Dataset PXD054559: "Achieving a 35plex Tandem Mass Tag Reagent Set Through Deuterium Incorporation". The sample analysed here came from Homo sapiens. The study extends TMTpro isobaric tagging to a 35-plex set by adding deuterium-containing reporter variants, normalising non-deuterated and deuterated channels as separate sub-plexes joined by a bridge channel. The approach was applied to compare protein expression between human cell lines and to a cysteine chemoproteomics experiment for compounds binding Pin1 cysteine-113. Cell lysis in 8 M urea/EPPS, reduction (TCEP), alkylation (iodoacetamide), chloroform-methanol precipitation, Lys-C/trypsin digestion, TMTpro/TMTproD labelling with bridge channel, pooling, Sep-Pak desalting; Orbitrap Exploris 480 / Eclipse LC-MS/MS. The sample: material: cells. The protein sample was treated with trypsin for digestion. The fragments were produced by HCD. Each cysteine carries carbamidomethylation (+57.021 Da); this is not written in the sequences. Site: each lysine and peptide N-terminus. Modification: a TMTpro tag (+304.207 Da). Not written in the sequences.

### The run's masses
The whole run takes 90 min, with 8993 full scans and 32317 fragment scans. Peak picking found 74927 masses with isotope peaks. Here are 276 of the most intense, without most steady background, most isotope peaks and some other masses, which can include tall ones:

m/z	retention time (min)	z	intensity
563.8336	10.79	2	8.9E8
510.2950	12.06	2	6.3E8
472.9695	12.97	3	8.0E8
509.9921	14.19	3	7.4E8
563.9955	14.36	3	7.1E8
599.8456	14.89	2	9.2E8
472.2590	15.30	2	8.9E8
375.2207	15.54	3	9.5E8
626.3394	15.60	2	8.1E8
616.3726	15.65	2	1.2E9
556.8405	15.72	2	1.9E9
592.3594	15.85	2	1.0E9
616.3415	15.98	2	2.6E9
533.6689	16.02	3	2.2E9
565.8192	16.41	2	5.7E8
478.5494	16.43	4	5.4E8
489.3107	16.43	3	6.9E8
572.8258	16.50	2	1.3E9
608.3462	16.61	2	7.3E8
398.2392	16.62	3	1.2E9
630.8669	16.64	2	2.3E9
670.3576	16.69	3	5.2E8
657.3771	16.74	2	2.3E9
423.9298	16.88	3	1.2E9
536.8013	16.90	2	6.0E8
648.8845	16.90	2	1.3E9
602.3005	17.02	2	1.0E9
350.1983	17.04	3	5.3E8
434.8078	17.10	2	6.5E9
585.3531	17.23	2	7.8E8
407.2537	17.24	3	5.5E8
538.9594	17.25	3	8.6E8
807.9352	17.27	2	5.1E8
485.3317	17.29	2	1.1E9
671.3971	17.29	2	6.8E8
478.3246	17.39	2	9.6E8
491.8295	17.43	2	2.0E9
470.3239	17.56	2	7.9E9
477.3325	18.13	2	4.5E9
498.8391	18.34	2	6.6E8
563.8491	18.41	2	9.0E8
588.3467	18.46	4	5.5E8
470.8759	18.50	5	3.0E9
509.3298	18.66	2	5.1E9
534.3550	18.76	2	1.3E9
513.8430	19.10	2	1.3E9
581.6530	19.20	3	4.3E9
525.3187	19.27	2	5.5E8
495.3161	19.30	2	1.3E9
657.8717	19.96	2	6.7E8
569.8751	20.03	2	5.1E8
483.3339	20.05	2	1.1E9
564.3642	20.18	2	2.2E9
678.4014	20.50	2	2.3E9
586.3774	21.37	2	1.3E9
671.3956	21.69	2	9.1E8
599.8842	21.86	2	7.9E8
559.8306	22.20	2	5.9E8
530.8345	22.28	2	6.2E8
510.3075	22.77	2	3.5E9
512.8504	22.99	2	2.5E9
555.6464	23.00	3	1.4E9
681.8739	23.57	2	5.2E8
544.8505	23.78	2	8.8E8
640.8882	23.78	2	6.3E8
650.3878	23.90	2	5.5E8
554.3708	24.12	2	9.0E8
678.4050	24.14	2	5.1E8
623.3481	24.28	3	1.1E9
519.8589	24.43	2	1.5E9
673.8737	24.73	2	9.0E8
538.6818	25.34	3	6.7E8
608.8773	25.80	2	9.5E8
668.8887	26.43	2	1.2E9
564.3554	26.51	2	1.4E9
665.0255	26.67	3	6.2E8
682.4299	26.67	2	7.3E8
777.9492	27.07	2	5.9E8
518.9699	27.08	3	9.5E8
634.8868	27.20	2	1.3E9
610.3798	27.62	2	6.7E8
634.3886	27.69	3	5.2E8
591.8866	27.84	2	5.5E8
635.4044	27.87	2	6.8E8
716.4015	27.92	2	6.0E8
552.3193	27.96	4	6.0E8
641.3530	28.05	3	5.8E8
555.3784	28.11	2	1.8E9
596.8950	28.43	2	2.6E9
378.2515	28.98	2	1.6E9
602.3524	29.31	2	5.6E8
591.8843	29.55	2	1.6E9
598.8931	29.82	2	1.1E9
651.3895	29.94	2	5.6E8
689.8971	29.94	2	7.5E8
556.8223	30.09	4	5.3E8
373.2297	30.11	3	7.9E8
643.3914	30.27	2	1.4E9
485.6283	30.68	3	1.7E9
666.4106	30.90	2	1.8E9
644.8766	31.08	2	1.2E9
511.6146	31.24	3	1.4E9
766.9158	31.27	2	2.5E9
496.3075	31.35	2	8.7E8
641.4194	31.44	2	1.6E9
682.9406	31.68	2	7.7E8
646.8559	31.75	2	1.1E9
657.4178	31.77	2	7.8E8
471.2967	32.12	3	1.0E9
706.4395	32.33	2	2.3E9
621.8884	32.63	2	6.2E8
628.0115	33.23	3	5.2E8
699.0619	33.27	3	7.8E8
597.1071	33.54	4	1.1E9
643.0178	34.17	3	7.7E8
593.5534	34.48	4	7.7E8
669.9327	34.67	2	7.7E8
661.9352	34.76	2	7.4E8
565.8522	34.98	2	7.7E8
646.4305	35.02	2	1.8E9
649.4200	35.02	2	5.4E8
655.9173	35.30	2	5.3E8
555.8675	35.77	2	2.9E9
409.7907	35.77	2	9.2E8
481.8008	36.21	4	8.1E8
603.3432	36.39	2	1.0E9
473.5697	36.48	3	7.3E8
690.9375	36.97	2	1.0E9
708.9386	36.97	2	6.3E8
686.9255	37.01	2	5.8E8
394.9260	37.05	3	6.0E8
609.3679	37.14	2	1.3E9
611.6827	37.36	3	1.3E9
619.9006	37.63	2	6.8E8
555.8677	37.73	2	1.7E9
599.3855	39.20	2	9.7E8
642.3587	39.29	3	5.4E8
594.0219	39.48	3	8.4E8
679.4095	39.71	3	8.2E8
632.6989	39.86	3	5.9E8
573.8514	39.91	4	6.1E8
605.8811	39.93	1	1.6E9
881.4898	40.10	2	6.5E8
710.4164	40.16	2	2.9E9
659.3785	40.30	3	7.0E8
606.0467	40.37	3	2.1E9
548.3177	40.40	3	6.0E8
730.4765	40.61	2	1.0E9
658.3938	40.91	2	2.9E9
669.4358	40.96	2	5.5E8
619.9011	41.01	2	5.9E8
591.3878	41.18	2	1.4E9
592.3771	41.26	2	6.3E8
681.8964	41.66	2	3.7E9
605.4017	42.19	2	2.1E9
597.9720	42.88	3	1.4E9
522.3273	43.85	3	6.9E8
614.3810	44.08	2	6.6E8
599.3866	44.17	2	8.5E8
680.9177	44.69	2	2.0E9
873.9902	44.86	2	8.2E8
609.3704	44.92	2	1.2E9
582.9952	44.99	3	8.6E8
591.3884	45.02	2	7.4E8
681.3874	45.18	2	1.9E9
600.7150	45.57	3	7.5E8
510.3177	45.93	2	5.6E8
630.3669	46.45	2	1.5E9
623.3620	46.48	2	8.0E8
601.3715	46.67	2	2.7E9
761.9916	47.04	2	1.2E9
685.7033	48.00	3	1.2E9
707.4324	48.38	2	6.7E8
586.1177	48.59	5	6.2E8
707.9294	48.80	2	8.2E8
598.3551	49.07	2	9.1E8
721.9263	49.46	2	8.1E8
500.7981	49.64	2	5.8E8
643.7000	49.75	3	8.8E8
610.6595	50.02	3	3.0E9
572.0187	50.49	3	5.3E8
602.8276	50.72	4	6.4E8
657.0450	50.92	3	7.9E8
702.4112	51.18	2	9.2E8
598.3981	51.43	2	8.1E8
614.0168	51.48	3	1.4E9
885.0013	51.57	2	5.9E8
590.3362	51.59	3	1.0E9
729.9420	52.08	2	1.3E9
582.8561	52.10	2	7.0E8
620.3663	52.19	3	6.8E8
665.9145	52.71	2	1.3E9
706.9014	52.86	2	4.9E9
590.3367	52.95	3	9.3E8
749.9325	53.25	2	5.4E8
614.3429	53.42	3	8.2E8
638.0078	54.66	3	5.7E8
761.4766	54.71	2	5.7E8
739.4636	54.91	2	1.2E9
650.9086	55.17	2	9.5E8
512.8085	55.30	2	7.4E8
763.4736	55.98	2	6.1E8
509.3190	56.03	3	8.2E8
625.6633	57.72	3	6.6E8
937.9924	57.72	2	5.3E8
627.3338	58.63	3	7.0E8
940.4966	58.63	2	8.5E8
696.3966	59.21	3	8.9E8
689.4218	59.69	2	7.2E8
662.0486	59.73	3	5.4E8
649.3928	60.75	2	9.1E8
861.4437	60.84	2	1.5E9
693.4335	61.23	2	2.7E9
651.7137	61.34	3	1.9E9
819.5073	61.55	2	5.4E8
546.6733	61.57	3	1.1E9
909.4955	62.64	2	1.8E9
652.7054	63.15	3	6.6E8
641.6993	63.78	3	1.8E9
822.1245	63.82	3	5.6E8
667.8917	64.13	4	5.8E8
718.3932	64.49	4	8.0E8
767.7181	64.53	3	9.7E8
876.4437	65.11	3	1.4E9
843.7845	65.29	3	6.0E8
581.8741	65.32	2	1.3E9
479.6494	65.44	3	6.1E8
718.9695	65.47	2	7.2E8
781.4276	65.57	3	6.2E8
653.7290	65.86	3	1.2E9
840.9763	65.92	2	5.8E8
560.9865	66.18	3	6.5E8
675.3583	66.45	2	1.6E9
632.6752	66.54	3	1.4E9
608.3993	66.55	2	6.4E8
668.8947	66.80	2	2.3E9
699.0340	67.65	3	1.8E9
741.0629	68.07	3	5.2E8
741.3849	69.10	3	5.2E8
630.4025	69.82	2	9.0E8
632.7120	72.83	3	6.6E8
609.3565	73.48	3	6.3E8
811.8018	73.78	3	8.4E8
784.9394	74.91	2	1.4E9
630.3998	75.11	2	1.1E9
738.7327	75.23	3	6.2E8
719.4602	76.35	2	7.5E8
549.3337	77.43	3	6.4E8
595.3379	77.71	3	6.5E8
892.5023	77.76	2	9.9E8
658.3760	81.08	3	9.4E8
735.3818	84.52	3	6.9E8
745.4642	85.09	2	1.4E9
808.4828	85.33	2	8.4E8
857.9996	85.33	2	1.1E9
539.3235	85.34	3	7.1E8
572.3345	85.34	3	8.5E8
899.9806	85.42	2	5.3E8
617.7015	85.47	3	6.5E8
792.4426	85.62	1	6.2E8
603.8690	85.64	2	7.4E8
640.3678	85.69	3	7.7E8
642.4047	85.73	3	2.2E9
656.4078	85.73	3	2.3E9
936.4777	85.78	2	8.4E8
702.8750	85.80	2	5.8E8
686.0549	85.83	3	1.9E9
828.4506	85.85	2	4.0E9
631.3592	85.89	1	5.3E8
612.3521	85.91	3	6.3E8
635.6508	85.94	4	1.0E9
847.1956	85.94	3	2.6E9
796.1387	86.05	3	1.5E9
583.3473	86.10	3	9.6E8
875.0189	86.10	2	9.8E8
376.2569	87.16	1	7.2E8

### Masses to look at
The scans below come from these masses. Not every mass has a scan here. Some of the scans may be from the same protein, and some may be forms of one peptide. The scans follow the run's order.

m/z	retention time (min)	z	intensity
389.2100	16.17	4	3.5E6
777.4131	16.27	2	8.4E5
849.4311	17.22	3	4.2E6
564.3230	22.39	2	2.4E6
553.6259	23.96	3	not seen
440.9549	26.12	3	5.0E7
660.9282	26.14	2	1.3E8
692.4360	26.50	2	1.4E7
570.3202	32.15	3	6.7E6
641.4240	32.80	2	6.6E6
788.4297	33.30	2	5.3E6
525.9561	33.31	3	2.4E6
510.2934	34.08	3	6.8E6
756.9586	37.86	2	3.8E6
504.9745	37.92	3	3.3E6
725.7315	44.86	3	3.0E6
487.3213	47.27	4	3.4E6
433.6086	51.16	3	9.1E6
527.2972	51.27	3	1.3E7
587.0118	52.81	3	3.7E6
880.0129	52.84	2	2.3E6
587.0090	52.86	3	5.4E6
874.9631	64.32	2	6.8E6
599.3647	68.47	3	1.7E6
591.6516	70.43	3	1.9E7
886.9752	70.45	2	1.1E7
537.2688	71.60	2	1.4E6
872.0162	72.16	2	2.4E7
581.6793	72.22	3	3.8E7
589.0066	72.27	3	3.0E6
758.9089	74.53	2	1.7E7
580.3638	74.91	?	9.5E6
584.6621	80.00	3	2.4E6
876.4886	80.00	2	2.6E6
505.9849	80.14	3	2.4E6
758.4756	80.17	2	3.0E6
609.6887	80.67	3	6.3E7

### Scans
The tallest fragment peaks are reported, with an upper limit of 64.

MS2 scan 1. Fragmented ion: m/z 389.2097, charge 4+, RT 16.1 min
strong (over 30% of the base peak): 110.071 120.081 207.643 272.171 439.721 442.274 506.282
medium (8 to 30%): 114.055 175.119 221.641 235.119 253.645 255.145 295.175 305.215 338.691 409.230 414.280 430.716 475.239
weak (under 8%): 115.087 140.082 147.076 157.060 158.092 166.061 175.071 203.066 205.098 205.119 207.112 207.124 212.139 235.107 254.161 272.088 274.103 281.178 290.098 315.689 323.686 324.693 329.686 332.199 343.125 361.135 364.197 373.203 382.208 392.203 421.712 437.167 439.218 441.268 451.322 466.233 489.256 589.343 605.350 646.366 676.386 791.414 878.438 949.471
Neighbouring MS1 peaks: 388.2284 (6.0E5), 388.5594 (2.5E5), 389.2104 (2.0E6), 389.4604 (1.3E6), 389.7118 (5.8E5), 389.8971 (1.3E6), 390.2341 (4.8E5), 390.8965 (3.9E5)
Possible sequences:
- HFSSDAVPHPR (confident, 99%)
Annotation:
- Imm-H, 110.071
- Imm-F, 120.081
- internal SS-CO, 147.076
- internal SS-H2O, 157.060
- y1-NH3, 158.092
- internal SS, 175.071
- y1, 175.119
- internal SD, 203.066
- y3++, 205.119
- internal FS-CO, 207.112
- internal PH-CO, 207.124
- b1++, 221.641
- internal FS, 235.107
- internal PH, 235.119
- y4++, 253.645
- y2-H2O, 254.161
- y2-NH3, 255.145
- internal SSD-H2O, 272.088
- y2, 272.171
- internal SDA, 274.103
- internal SSD, 290.098
- b2++, 295.175
- cleaved tag, 305.215
- b3-H2O++, 329.686
- b3++, 338.691
- internal SSDA, 361.135
- b4-H2O++, 373.203
- b4++, 382.208
- y3-NH3, 392.203
- y3, 409.230
- a1, 414.280
- b5-H2O++, 430.716
- internal FSSD, 437.167
- b5++, 439.721
- b1, 442.274
- b6-H2O++, 466.233
- b6++, 475.239
- y4-NH3, 489.256
- y4, 506.282
- b2, 589.343
- y5, 605.350
- b3, 676.386
- y7, 791.414
- b5, 878.438
- b6, 949.471

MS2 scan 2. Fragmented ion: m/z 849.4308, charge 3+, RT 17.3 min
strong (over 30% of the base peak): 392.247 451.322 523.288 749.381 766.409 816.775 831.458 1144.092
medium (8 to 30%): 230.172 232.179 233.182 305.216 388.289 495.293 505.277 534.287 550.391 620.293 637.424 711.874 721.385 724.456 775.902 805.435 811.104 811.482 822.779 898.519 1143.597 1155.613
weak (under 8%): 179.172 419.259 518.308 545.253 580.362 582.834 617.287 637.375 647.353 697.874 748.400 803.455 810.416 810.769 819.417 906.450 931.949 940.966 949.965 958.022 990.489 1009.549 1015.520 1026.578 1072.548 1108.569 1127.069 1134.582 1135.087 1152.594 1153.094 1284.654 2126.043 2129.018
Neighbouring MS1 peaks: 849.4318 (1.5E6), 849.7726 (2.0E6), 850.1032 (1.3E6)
Possible sequences: none found

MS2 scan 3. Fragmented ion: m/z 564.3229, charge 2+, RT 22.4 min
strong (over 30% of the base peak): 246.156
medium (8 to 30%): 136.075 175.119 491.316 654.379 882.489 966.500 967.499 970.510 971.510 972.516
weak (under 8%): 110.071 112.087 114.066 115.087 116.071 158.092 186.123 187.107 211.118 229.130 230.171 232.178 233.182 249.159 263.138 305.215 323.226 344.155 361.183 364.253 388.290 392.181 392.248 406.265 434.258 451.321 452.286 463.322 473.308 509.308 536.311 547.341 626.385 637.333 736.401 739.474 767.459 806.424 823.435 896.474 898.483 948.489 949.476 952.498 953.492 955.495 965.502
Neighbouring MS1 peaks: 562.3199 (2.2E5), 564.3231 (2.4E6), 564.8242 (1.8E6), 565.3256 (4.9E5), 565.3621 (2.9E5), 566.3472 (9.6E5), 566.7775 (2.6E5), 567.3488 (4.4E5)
Possible sequences:
- SVYIDAR (confident, 99%)
Annotation:
- Imm-R-NH3, 112.087
- Imm-Y, 136.075
- y1-NH3, 158.092
- y1, 175.119
- y2-NH3, 229.130
- y2, 246.156
- internal VY, 263.138
- cleaved tag, 305.215
- y3-NH3, 344.155
- y3, 361.183
- a1, 364.253
- internal YID, 392.181
- b1, 392.248
- a2, 463.322
- b2-H2O, 473.308
- b2, 491.316
- a3, 626.385
- y5, 637.333
- b3, 654.379
- y6, 736.401
- b4, 767.459
- b5, 882.489

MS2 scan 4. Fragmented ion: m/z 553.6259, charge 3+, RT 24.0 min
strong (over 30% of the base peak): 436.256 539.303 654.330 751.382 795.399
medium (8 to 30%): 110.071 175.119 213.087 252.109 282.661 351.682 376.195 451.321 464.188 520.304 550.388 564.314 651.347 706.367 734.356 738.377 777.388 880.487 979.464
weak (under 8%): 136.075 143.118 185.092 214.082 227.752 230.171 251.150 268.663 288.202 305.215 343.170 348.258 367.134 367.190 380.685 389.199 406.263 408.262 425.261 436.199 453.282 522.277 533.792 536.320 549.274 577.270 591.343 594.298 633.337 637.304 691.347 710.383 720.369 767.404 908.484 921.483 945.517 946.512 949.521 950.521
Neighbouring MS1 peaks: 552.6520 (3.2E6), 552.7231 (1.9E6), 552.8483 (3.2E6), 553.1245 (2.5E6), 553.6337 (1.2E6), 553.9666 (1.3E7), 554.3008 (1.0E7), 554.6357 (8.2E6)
Possible sequences:
- MQSSGIPN(deam)GGHIR (confident, 99%)
Annotation:
- Imm-H, 110.071
- y1, 175.119
- internal PN(deam)-CO, 185.092
- internal PN(deam), 213.087
- internal HI, 251.150
- internal GGH, 252.109
- y2, 288.202
- cleaved tag, 305.215
- internal N(deam)GGH, 367.134
- y7++, 376.195
- a1, 408.262
- y3, 425.261
- b1, 436.256
- internal PN(deam)GGH, 464.188
- y5-NH3, 522.277
- a2, 536.320
- y5, 539.303
- b2, 564.314
- internal PN(deam)GGHI, 577.270
- b3-H2O, 633.337
- y6-NH3, 637.304
- b3, 651.347
- y6, 654.330
- a4, 710.383
- b4-H2O, 720.369
- y7-NH3, 734.356
- b4, 738.377
- y7, 751.382
- a5, 767.404
- b5-H2O, 777.388
- b5, 795.399
- a6, 880.487
- b6, 908.484
- y9, 921.483

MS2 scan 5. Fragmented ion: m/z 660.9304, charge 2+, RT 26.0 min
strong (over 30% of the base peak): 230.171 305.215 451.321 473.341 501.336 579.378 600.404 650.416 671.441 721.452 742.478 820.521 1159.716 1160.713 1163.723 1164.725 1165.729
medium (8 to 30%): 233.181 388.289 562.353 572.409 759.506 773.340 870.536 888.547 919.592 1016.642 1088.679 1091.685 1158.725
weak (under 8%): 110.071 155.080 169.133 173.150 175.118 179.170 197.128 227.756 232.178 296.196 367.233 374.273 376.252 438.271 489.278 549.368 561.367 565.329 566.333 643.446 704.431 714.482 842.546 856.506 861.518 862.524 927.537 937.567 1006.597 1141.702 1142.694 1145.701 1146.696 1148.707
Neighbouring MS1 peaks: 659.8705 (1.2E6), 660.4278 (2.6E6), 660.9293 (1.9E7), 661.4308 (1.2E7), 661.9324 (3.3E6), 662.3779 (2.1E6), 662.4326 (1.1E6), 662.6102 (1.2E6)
Possible sequences:
- PVVAAQK (confident, 99%)
Annotation:
- cleaved tag, 305.215
- a1, 374.273
- y1, 451.321
- a2, 473.341
- b2, 501.336
- y2-H2O, 561.367
- y2-NH3, 562.353
- a3, 572.409
- y2, 579.378
- b3, 600.404
- a4, 643.446
- y3, 650.416
- b4, 671.441
- y4-NH3, 704.431
- a5, 714.482
- y4, 721.452
- b5, 742.478
- y5, 820.521
- a6, 842.546
- b6, 870.536
- y6, 919.592

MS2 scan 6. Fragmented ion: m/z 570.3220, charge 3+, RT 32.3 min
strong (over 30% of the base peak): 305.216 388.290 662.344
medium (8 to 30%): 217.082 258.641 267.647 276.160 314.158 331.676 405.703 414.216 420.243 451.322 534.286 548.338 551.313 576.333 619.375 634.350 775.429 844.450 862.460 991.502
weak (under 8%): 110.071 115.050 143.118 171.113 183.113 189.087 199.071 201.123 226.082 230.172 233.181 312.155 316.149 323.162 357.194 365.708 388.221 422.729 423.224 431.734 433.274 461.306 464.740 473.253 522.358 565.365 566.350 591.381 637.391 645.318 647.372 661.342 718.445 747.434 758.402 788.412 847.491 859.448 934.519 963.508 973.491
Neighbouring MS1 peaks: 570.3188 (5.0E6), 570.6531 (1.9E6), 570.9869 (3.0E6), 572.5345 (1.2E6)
Possible sequences:
- DNQLSEVAN(-nh3)K (possible, 40%)
Annotation:
- internal VA-CO, 143.118
- internal VA, 171.113
- internal LS-H2O, 183.113
- internal SE-CO, 189.087
- internal SE-H2O, 199.071
- internal LS, 201.123
- internal SE, 217.082
- cleaved tag, 305.216
- internal SEV, 316.149
- b1, 420.243
- y1, 451.322
- b2, 534.286
- y2, 548.338
- y3, 619.375
- a3, 634.350
- b3-NH3, 645.318
- b3, 662.344
- y4, 718.445
- a4, 747.434
- b4-NH3, 758.402
- b4, 775.429
- b5-H2O, 844.450
- y5, 847.491
- b5, 862.460
- y6, 934.519
- a6, 963.508
- b6-H2O, 973.491
- b6, 991.502

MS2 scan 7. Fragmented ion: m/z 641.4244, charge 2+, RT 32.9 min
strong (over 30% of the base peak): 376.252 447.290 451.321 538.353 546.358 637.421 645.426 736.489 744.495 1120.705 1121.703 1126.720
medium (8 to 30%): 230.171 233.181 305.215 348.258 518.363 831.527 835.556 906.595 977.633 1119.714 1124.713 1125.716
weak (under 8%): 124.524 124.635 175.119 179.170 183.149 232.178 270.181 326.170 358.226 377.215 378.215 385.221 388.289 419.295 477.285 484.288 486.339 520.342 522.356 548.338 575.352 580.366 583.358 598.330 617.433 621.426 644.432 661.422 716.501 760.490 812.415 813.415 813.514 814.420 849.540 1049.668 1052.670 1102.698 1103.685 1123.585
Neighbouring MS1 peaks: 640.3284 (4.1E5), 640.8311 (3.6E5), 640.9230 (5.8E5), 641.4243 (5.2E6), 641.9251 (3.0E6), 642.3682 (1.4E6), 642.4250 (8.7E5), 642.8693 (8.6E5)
Possible sequences:
- AAVVVSK (confident, 99%)
Annotation:
- internal AVV, 270.181
- cleaved tag, 305.215
- a1, 348.258
- b1, 376.252
- a2, 419.295
- b2, 447.290
- y1, 451.321
- a3, 518.363
- y2-H2O, 520.342
- y2, 538.353
- b3, 546.358
- a4, 617.433
- y3, 637.421
- b4, 645.426
- a5, 716.501
- y4, 736.489
- b5, 744.495
- b6-H2O, 813.514
- b6, 831.527
- y5, 835.556
- y6, 906.595

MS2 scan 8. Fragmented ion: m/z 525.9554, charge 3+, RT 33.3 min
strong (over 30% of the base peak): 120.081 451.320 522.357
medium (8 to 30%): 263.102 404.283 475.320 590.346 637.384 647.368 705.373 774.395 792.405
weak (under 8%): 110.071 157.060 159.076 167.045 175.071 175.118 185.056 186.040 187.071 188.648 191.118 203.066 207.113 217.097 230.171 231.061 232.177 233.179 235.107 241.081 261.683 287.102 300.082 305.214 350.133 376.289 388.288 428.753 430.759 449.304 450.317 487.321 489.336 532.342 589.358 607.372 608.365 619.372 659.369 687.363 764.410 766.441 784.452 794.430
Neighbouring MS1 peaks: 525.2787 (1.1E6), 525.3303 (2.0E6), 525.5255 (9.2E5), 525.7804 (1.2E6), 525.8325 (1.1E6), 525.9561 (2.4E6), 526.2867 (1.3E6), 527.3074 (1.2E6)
Possible sequences:
- VADN(deam)SFDAK (confident, 99%)
Annotation:
- Imm-F, 120.081
- internal AD-CO, 159.076
- internal N(deam)S-CO, 175.071
- internal N(deam)S-H2O, 185.056
- internal AD, 187.071
- internal N(deam)S, 203.066
- internal SF-CO, 207.113
- internal SF-H2O, 217.097
- internal DN(deam), 231.061
- internal SF, 235.107
- y2++, 261.683
- internal FD, 263.102
- cleaved tag, 305.214
- internal N(deam)SF, 350.133
- a1, 376.289
- b1, 404.283
- y1, 451.320
- b2, 475.320
- y2, 522.357
- b3, 590.346
- y3-H2O, 619.372
- y3, 637.384
- b4-H2O, 687.363
- b4, 705.373
- a5, 764.410
- y4-H2O, 766.441
- b5-H2O, 774.395
- y4, 784.452
- b5, 792.405

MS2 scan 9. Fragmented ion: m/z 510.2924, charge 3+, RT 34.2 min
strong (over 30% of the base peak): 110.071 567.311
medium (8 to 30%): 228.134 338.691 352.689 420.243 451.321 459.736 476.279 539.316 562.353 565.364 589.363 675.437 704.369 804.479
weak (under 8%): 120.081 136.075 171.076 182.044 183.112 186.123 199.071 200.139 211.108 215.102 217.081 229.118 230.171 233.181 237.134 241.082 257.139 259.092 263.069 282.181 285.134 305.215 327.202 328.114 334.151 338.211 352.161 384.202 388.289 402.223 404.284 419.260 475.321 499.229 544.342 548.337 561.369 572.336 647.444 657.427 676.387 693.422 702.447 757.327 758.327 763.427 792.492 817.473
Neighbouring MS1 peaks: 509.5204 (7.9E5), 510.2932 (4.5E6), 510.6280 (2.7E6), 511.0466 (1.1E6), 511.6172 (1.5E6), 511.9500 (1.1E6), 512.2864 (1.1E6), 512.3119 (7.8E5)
Possible sequences:
- NGLLDM(ox)NK (confident, 99%)
Annotation:
- cleaved tag, 305.215
- b1, 419.260
- y1, 451.321
- b2, 476.279
- y2-NH3, 548.337
- a3, 561.369
- y2, 565.364
- b3-NH3, 572.336
- b3, 589.363
- b4, 702.447
- y4-CH4SO, 763.427
- b5, 817.473

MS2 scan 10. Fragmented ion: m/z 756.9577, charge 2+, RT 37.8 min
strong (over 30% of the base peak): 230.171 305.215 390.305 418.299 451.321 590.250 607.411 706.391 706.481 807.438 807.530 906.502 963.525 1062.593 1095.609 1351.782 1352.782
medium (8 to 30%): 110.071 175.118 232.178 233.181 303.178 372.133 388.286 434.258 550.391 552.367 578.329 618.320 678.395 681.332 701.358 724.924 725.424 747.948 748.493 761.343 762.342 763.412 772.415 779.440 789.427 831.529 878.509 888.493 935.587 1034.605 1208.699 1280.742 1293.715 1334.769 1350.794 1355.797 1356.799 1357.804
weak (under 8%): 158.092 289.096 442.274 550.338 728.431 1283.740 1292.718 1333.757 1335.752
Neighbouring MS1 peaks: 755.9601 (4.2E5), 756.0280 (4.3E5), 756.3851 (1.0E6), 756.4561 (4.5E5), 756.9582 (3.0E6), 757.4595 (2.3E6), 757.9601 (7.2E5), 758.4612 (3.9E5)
Possible sequences:
- ICQTVGVK (confident, 99%)
Annotation:
- internal CQ, 289.096
- cleaved tag, 305.215
- a1, 390.305
- b1, 418.299
- y1, 451.321
- a2, 550.338
- y2, 550.391
- b2, 578.329
- y3, 607.411
- a3, 678.395
- b3, 706.391
- y4, 706.481
- precursor-H2O++, 747.948
- a4, 779.440
- b4-H2O, 789.427
- b4, 807.438
- y5, 807.530
- a5, 878.509
- b5-H2O, 888.493
- b5, 906.502
- y6, 935.587
- b6, 963.525
- a7, 1034.605
- b7, 1062.593
- y7, 1095.609

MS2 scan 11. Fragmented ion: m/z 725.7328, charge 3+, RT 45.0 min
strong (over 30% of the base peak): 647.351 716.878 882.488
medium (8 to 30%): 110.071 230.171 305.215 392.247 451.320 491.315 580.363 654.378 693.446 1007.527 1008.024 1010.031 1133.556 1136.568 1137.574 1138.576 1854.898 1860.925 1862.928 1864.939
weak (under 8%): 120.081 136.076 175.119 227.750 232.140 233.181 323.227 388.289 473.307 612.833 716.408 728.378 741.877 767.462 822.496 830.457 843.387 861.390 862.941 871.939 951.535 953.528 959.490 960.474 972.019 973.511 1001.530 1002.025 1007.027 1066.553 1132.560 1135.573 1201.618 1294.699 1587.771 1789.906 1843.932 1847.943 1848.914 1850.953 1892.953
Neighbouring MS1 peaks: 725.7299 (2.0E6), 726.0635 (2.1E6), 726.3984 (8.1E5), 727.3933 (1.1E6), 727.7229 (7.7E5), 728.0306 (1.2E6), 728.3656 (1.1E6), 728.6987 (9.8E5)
Compared with scan 3, this peptide measures about 1047.55 Da heavier. Shared peaks include that scan's b1, b2, b3, b4 and b5.
Possible sequences:
- SVYIDARDEELEK (confident, 99%)
Annotation:
- Imm-Y, 136.076
- cleaved tag, 305.215
- b1, 392.247
- y1, 451.320
- b2-H2O, 473.307
- b2, 491.315
- y2, 580.363
- b8++, 612.833
- y8++, 647.351
- b3, 654.378
- y3, 693.446
- b10++, 741.877
- b4, 767.462
- y4, 822.496
- b12++, 862.941
- b5, 882.488
- y5, 951.535
- b6, 953.528
- y6, 1066.553

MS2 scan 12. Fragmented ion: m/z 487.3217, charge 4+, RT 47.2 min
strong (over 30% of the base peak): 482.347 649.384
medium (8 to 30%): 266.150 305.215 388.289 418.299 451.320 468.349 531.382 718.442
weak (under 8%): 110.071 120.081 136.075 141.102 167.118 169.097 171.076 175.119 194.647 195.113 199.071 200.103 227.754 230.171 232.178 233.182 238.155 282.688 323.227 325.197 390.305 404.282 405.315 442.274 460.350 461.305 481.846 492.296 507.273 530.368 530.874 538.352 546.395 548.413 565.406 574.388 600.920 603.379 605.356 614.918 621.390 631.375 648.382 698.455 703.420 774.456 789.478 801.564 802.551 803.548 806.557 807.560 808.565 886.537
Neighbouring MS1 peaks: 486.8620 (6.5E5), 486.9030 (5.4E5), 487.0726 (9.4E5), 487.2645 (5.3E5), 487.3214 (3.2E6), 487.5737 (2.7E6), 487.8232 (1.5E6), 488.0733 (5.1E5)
Possible sequences:
- LIKPPAPT(-h2o)SK (probable, 90%)
Annotation:
- internal PA-CO, 141.102
- internal PP-CO, 167.118
- internal PA, 169.097
- internal T(-h2o)S, 171.076
- internal PP, 195.113
- internal PPA, 266.150
- cleaved tag, 305.215
- a1, 390.305
- b1, 418.299
- y1, 451.320
- b3++, 482.347
- y7++, 492.296
- b4++, 530.874
- b2, 531.382
- y2, 538.352
- internal IK, 546.395
- y3-H2O, 603.379
- b6++, 614.918
- y3, 621.390
- internal KPPA, 698.455
- y4, 718.442
- y5, 789.478
- y6, 886.537

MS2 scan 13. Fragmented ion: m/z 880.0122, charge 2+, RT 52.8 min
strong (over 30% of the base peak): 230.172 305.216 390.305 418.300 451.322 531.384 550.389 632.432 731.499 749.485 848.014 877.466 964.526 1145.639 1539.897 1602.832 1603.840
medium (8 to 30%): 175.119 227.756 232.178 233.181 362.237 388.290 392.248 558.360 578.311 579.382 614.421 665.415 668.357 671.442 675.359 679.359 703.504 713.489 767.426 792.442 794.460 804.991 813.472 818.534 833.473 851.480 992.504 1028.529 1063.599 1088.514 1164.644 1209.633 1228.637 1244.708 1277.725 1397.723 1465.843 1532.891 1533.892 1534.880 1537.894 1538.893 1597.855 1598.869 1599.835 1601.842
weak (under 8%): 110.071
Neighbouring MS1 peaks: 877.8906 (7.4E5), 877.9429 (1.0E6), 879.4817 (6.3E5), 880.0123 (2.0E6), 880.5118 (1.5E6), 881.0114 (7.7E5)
Possible sequences:
- IITVSM(ox)EDVK (confident, 99%)
Annotation:
- cleaved tag, 305.216
- a1, 390.305
- b1, 418.300
- y1, 451.322
- b2, 531.384
- y2, 550.389
- b3-H2O, 614.421
- b3, 632.432
- y3, 665.415
- a4, 703.504
- b4-H2O, 713.489
- b4, 731.499
- y4, 794.460
- b5, 818.534
- precursor-CH4SO++, 848.014
- y6-CH4SO, 964.526
- y6, 1028.529
- y7-CH4SO, 1063.599
- b8-CH4SO, 1145.639
- y8-CH4SO, 1164.644
- b8, 1209.633
- y8, 1228.637
- b9-CH4SO, 1244.708
- y9-CH4SO, 1277.725

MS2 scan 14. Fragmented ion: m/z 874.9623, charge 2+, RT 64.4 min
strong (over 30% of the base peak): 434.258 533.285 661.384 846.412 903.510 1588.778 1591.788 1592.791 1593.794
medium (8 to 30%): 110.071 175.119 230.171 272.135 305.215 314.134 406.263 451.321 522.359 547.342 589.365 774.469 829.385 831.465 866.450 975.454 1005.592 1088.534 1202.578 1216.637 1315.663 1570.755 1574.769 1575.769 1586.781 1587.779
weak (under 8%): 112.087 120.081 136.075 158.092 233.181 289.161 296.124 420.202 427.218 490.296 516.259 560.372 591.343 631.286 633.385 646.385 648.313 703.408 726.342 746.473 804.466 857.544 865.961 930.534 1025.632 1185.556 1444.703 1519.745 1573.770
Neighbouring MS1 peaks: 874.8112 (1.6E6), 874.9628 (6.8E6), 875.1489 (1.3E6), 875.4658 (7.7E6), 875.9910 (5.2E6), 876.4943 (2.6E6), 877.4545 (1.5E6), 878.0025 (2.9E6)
Possible sequences:
- ELNIEPTDLMNR (confident, 99%)
Annotation:
- Imm-R-NH3, 112.087
- y1-NH3, 158.092
- y1, 175.119
- y2-NH3, 272.135
- y2, 289.161
- internal PTD-H2O, 296.124
- cleaved tag, 305.215
- internal PTD, 314.134
- a1, 406.263
- y3, 420.202
- internal PTDL, 427.218
- b1, 434.258
- y4-NH3, 516.259
- y4, 533.285
- b2, 547.342
- y5-NH3, 631.286
- a3, 633.385
- y5, 648.313
- b3, 661.384
- a4, 746.473
- b4, 774.469
- y7-NH3, 829.385
- y7, 846.412
- precursor-H2O++, 865.961
- precursor-NH3++, 866.450
- b5, 903.510
- y8, 975.454
- y9, 1088.534
- y10-NH3, 1185.556
- y10, 1202.578
- b8, 1216.637
- y11, 1315.663
Another precursor seems to contribute: GQVGGQVSVEVDSAPGTDLAK (3+), giving y1 451.321, b2 490.296, y2 522.359, b3 589.365, b4 646.385, b5 703.408, b6 831.465, b7 930.534, y7 1005.592

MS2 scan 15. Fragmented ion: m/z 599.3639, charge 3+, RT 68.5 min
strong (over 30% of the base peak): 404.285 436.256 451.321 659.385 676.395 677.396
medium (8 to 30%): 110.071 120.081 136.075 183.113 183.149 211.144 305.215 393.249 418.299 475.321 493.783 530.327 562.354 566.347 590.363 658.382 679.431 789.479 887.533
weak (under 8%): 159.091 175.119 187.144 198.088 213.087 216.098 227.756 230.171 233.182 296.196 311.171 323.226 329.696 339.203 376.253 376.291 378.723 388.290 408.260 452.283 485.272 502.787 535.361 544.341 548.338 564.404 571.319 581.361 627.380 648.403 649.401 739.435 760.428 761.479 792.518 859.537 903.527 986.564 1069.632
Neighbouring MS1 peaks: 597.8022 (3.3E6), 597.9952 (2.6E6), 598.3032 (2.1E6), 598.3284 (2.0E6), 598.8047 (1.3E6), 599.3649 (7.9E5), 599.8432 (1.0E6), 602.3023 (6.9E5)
Possible sequences:
- AVSNINTLLDK (confident, 99%)
Annotation:
- cleaved tag, 305.215
- b1, 376.253
- y1, 451.321
- b2, 475.321
- b3-H2O, 544.341
- y2-H2O, 548.338
- b3, 562.354
- y2, 566.347
- a4, 648.403
- b4-H2O, 658.382
- b4, 676.395
- y3, 679.431
- b5, 789.479
- y4, 792.518
- b6, 903.527
- b7-H2O, 986.564

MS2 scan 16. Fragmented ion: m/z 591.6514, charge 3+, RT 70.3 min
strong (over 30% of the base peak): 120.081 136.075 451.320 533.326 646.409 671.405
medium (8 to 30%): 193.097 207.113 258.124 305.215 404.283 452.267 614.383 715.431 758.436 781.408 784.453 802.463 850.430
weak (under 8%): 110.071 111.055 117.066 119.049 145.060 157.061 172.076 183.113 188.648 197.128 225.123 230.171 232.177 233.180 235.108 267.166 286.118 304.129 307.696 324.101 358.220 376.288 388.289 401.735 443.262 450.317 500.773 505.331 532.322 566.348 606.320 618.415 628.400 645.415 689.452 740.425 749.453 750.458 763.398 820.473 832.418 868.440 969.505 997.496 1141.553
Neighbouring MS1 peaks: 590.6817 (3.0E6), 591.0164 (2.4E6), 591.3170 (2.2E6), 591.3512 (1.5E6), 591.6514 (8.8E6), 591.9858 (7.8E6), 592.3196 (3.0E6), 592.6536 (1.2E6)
Possible sequences:
- VELSESEEDK (probable, 90%)
- VELSSEEEDK (unlikely, 5%)
Two adjacent residues could be the other way round.
Annotation under the best match:
- cleaved tag, 305.215
- a1, 376.288
- b1, 404.283
- y1, 451.320
- a2, 505.331
- b2, 533.326
- y2, 566.348
- a3, 618.415
- b3-H2O, 628.400
- b3, 646.409
- b4-H2O, 715.431

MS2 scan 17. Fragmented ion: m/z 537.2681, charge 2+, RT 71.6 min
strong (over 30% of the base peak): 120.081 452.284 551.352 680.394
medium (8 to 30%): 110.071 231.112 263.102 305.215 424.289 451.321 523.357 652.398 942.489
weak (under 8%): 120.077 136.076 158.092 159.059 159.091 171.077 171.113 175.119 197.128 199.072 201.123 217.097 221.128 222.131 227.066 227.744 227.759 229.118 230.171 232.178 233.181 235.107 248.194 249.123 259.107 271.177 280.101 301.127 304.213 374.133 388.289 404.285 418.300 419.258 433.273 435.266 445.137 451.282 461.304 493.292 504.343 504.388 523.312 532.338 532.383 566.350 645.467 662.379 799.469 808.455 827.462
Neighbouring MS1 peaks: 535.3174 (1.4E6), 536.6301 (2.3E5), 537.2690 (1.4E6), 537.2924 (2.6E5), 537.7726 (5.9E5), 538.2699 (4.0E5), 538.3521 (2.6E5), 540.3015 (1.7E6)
Possible sequences: unassigned

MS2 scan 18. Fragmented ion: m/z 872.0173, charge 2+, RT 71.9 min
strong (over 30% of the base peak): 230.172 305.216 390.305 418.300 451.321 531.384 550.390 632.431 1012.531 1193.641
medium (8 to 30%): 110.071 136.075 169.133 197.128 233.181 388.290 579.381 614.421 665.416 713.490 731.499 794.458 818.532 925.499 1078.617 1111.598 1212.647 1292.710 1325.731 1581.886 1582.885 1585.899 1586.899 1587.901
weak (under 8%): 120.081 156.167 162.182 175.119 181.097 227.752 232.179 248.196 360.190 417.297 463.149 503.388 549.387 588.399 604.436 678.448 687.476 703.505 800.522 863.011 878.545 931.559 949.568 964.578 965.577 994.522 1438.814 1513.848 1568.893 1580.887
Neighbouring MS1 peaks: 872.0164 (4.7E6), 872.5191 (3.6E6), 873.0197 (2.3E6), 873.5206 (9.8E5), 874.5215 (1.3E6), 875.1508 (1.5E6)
Relative to scan 13, this peptide measures about 15.99 Da lighter. Shared peaks include that scan's b2, b3, b4, b5, y1, y2, y3 and y4. Moved by the same mass: scan 13's b8 to 1193.641, y6 to 1012.531, y8 to 1212.647.
Possible sequences:
- IITVSMEDVK (confident, 99%)
Annotation:
- cleaved tag, 305.216
- a1, 390.305
- b1, 418.300
- y1, 451.321
- internal SMED, 463.149
- a2, 503.388
- b2, 531.384
- y2, 550.390
- a3, 604.436
- b3-H2O, 614.421
- b3, 632.431
- y3, 665.416
- a4, 703.505
- b4-H2O, 713.490
- b4, 731.499
- y4, 794.458
- b5-H2O, 800.522
- b5, 818.532
- precursor-H2O++, 863.011
- y5, 925.499
- b6-H2O, 931.559
- b6, 949.568
- y6-H2O, 994.522
- y6, 1012.531
- b7, 1078.617
- y7, 1111.598
- b8, 1193.641
- y8, 1212.647
- b9, 1292.710
- y9, 1325.731

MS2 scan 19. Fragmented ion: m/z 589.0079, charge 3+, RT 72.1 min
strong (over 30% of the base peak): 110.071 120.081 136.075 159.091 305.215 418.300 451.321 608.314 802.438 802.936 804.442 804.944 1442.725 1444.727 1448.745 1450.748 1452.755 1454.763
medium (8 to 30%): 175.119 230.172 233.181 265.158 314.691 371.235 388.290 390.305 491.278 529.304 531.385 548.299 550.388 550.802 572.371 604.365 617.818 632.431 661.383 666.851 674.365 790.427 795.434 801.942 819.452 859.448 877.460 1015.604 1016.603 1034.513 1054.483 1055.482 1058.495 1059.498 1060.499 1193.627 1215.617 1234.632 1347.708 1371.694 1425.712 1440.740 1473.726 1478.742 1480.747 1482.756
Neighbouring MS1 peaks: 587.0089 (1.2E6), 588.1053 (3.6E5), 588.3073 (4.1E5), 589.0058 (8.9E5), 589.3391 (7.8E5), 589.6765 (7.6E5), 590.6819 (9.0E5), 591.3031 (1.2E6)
Possible sequences:
- IITVSMEDVK with a sodium ion in place of a proton (+21.982 Da) (unlocalised) (possible, 40%)
Annotation:
- cleaved tag, 305.215
- a1, 390.305
- b1, 418.300
- y1, 451.321
- b2, 531.385
- y2, 550.388
- y8++, 617.818
- b3, 632.431
- y9++, 674.365
- y6, 1034.513
- b8, 1215.617
- y8, 1234.632
- y9, 1347.708

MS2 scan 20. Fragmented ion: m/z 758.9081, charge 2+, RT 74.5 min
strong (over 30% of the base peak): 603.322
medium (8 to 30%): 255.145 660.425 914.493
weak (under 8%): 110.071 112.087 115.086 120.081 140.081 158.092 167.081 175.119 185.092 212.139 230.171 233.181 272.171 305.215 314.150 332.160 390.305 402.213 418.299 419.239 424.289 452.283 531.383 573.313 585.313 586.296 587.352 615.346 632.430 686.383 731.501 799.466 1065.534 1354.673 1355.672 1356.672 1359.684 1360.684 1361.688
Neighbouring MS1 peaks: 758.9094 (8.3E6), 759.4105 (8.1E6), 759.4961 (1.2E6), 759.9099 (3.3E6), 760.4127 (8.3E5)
Possible sequences:
- FYALDPSFPR (confident, 99%)
Annotation:
- Imm-R-NH3, 112.087
- Imm-F, 120.081
- y1-NH3, 158.092
- internal PS-H2O, 167.081
- y1, 175.119
- internal PS, 185.092
- y2-NH3, 255.145
- y2, 272.171
- cleaved tag, 305.215
- internal PSF-H2O, 314.150
- internal PSF, 332.160
- y3-NH3, 402.213
- y3, 419.239
- a1, 424.289
- b1, 452.283
- y5-H2O, 585.313
- y5-NH3, 586.296
- a2, 587.352
- y5, 603.322
- b2, 615.346
- b3, 686.383
- b4, 799.466
- b5, 914.493
- y9, 1065.534

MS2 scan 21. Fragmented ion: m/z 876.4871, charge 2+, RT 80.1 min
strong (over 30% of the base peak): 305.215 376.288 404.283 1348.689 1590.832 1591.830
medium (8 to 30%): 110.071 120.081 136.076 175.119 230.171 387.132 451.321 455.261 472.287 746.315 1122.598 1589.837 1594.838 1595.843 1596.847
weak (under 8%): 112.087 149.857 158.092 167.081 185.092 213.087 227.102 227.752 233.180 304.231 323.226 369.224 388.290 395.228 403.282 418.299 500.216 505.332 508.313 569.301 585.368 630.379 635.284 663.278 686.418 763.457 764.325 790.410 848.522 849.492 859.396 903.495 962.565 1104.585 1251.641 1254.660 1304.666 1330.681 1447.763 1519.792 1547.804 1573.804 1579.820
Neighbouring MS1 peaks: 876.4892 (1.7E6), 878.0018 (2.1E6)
Possible sequences:
- VPECLYTLPSLR (confident, 99%)
Annotation:
- Imm-R-NH3, 112.087
- Imm-Y, 136.076
- y1-NH3, 158.092
- internal PS-H2O, 167.081
- y1, 175.119
- internal PS, 185.092
- internal PE, 227.102
- cleaved tag, 305.215
- a1, 376.288
- internal PEC, 387.132
- b1, 404.283
- y4-NH3, 455.261
- y4, 472.287
- internal PECL, 500.216
- y5, 585.368
- b3, 630.379
- internal PECLY, 663.278
- y6, 686.418
- internal PECLYT, 764.325
- b4, 790.410
- y7, 849.492
- b5, 903.495
- y8, 962.565
- y9-H2O, 1104.585
- y9, 1122.598
- y10, 1251.641
- y11-H2O, 1330.681
- y11, 1348.689

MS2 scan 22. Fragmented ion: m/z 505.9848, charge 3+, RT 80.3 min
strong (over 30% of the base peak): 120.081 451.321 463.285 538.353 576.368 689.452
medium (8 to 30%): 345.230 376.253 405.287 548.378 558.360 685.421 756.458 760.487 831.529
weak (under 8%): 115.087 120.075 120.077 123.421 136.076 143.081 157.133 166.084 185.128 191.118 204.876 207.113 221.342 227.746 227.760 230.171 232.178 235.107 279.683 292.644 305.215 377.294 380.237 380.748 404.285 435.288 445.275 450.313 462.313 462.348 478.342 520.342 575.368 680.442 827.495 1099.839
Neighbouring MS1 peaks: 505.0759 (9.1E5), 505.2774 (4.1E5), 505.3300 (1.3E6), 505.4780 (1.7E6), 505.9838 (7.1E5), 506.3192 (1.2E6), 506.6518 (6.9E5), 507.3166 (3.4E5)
Possible sequences:
- ASILAAFSK (confident, 99%)
Annotation:
- internal AA-CO, 115.087
- Imm-F, 120.081
- internal AA, 143.081
- internal LA-CO, 157.133
- internal LA, 185.128
- internal FS-CO, 207.113
- internal FS, 235.107
- cleaved tag, 305.215
- b1, 376.253
- a2, 435.288
- b2-H2O, 445.275
- y1, 451.321
- b2, 463.285
- y2-H2O, 520.342
- y2, 538.353
- a3, 548.378
- b3-H2O, 558.360
- b3, 576.368
- y3, 685.421
- b4, 689.452
- y4, 756.458
- b5, 760.487
- y5, 827.495
- b6, 831.529

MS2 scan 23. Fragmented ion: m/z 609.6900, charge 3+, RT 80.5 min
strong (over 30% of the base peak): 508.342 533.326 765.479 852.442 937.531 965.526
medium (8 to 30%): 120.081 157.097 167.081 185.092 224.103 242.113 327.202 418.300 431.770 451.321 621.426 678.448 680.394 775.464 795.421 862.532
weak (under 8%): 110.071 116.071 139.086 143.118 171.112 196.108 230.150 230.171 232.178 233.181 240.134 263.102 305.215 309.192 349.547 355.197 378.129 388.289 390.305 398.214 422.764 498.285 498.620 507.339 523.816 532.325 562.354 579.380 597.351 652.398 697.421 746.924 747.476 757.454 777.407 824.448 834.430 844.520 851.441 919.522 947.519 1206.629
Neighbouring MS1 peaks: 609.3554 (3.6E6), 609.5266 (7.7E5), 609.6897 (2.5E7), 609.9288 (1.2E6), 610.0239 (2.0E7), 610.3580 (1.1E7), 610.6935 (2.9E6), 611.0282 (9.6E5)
Possible sequences:
- LDFDGLPSGIGK (confident, 99%)
Annotation:
- Imm-F, 120.081
- internal GL-CO, 143.118
- internal PS-CO, 157.097
- internal PS-H2O, 167.081
- internal GL, 171.112
- internal PS, 185.092
- internal PSG-H2O, 224.103
- internal PSG, 242.113
- internal DF, 263.102
- cleaved tag, 305.215
- internal GLPS, 355.197
- internal DFD, 378.129
- a1, 390.305
- b1, 418.300
- y6-H2O++, 422.764
- y6++, 431.770
- y1, 451.321
- y2, 508.342
- b2, 533.326
- y3, 621.426
- a3, 652.398
- y4, 678.448
- b3, 680.394
- y5-H2O, 747.476
- y5, 765.479
- b4-H2O, 777.407
- b4, 795.421
- a5, 824.448
- b5-H2O, 834.430
- y6-H2O, 844.520
- b5, 852.442
- y6, 862.532
- a6, 937.531
- b6-H2O, 947.519
- b6, 965.526
- b9, 1206.629

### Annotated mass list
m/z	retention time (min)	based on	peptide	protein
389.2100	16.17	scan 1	HFSSDAVPHPR	UBR4
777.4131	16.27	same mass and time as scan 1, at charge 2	HFSSDAVPHPR	UBR4
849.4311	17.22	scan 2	unknown	-
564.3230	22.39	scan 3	SVYIDAR	ZC3H15
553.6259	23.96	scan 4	MQSSGIPN(deam)GGHIR	UBR4
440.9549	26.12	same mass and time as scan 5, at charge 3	PVVAAQK	ZC3H15
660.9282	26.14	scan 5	PVVAAQK	ZC3H15
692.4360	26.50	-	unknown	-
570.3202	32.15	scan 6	DNQLSEVAN(-nh3)K (only a guess)	NOLC1, if the peptide is right
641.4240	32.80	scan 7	AAVVVSK	NOLC1
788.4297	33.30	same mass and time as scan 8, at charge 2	VADN(deam)SFDAK	NOLC1
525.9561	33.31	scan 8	VADN(deam)SFDAK	NOLC1
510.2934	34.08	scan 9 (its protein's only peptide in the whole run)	NGLLDM(ox)NK	ERI3 (rests on one peptide)
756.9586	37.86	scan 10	ICQTVGVK	TBCD
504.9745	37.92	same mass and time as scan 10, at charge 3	ICQTVGVK	TBCD
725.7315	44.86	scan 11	SVYIDARDEELEK	ZC3H15
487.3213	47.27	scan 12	LIKPPAPT(-h2o)SK	UBR4
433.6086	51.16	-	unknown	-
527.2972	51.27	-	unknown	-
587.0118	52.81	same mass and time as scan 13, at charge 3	IITVSM(ox)EDVK	NSUN2
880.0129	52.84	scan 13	IITVSM(ox)EDVK	NSUN2
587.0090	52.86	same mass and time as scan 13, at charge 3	IITVSM(ox)EDVK	NSUN2
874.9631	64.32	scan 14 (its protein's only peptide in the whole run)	ELNIEPTDLMNR	PDE5A (rests on one peptide)
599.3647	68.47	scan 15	AVSNINTLLDK	UBR4
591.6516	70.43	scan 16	VELSESEEDK	SRRM1
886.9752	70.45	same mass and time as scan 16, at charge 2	VELSESEEDK	SRRM1
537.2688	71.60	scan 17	unknown	-
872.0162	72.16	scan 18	IITVSMEDVK	NSUN2
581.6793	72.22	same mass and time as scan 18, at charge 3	IITVSMEDVK	NSUN2
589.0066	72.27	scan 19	IITVSMEDVK, carrying a sodium ion in place of a proton (+21.982 Da) at an undetermined site (only a guess)	NSUN2, if the peptide is right
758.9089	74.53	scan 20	FYALDPSFPR	NSUN2
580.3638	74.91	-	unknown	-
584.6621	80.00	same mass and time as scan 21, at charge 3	VPECLYTLPSLR	FLII
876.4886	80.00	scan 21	VPECLYTLPSLR	FLII
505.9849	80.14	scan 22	ASILAAFSK	AK2
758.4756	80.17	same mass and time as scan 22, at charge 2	ASILAAFSK	AK2
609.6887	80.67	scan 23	LDFDGLPSGIGK	FLII

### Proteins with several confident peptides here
- Scans 1, 4, 12 and 15: 4 peptides of E3 ubiquitin-protein ligase UBR4 (UBR4, Q5T4S7). These scans cover residues 921-931, 2741-2753, 3735-3745 and 4023-4032 of its 5183 residues.
- Scans 3, 5 and 11: 3 peptides of Zinc finger CCCH domain-containing protein 15 (ZC3H15, Q8WU90). These scans cover residues 87-93 and 135-147 of its 426 residues.
- Scans 7 and 8: 2 peptides of Nucleolar and coiled-body phosphoprotein 1 (NOLC1, Q14978). These scans cover residues 573-579 and 639-647 of its 699 residues. Scan 6 may belong here too.
- Scans 13, 18 and 20: 2 peptides of RNA cytosine C(5)-methyltransferase NSUN2 (NSUN2, Q08J23). These scans cover residues 536-545 and 619-628 of its 767 residues. Scan 19 may belong here too.
- Scans 21 and 23: 2 peptides of Protein flightless-1 homolog (FLII, Q13045). These scans cover residues 238-249 and 304-315 of its 1269 residues.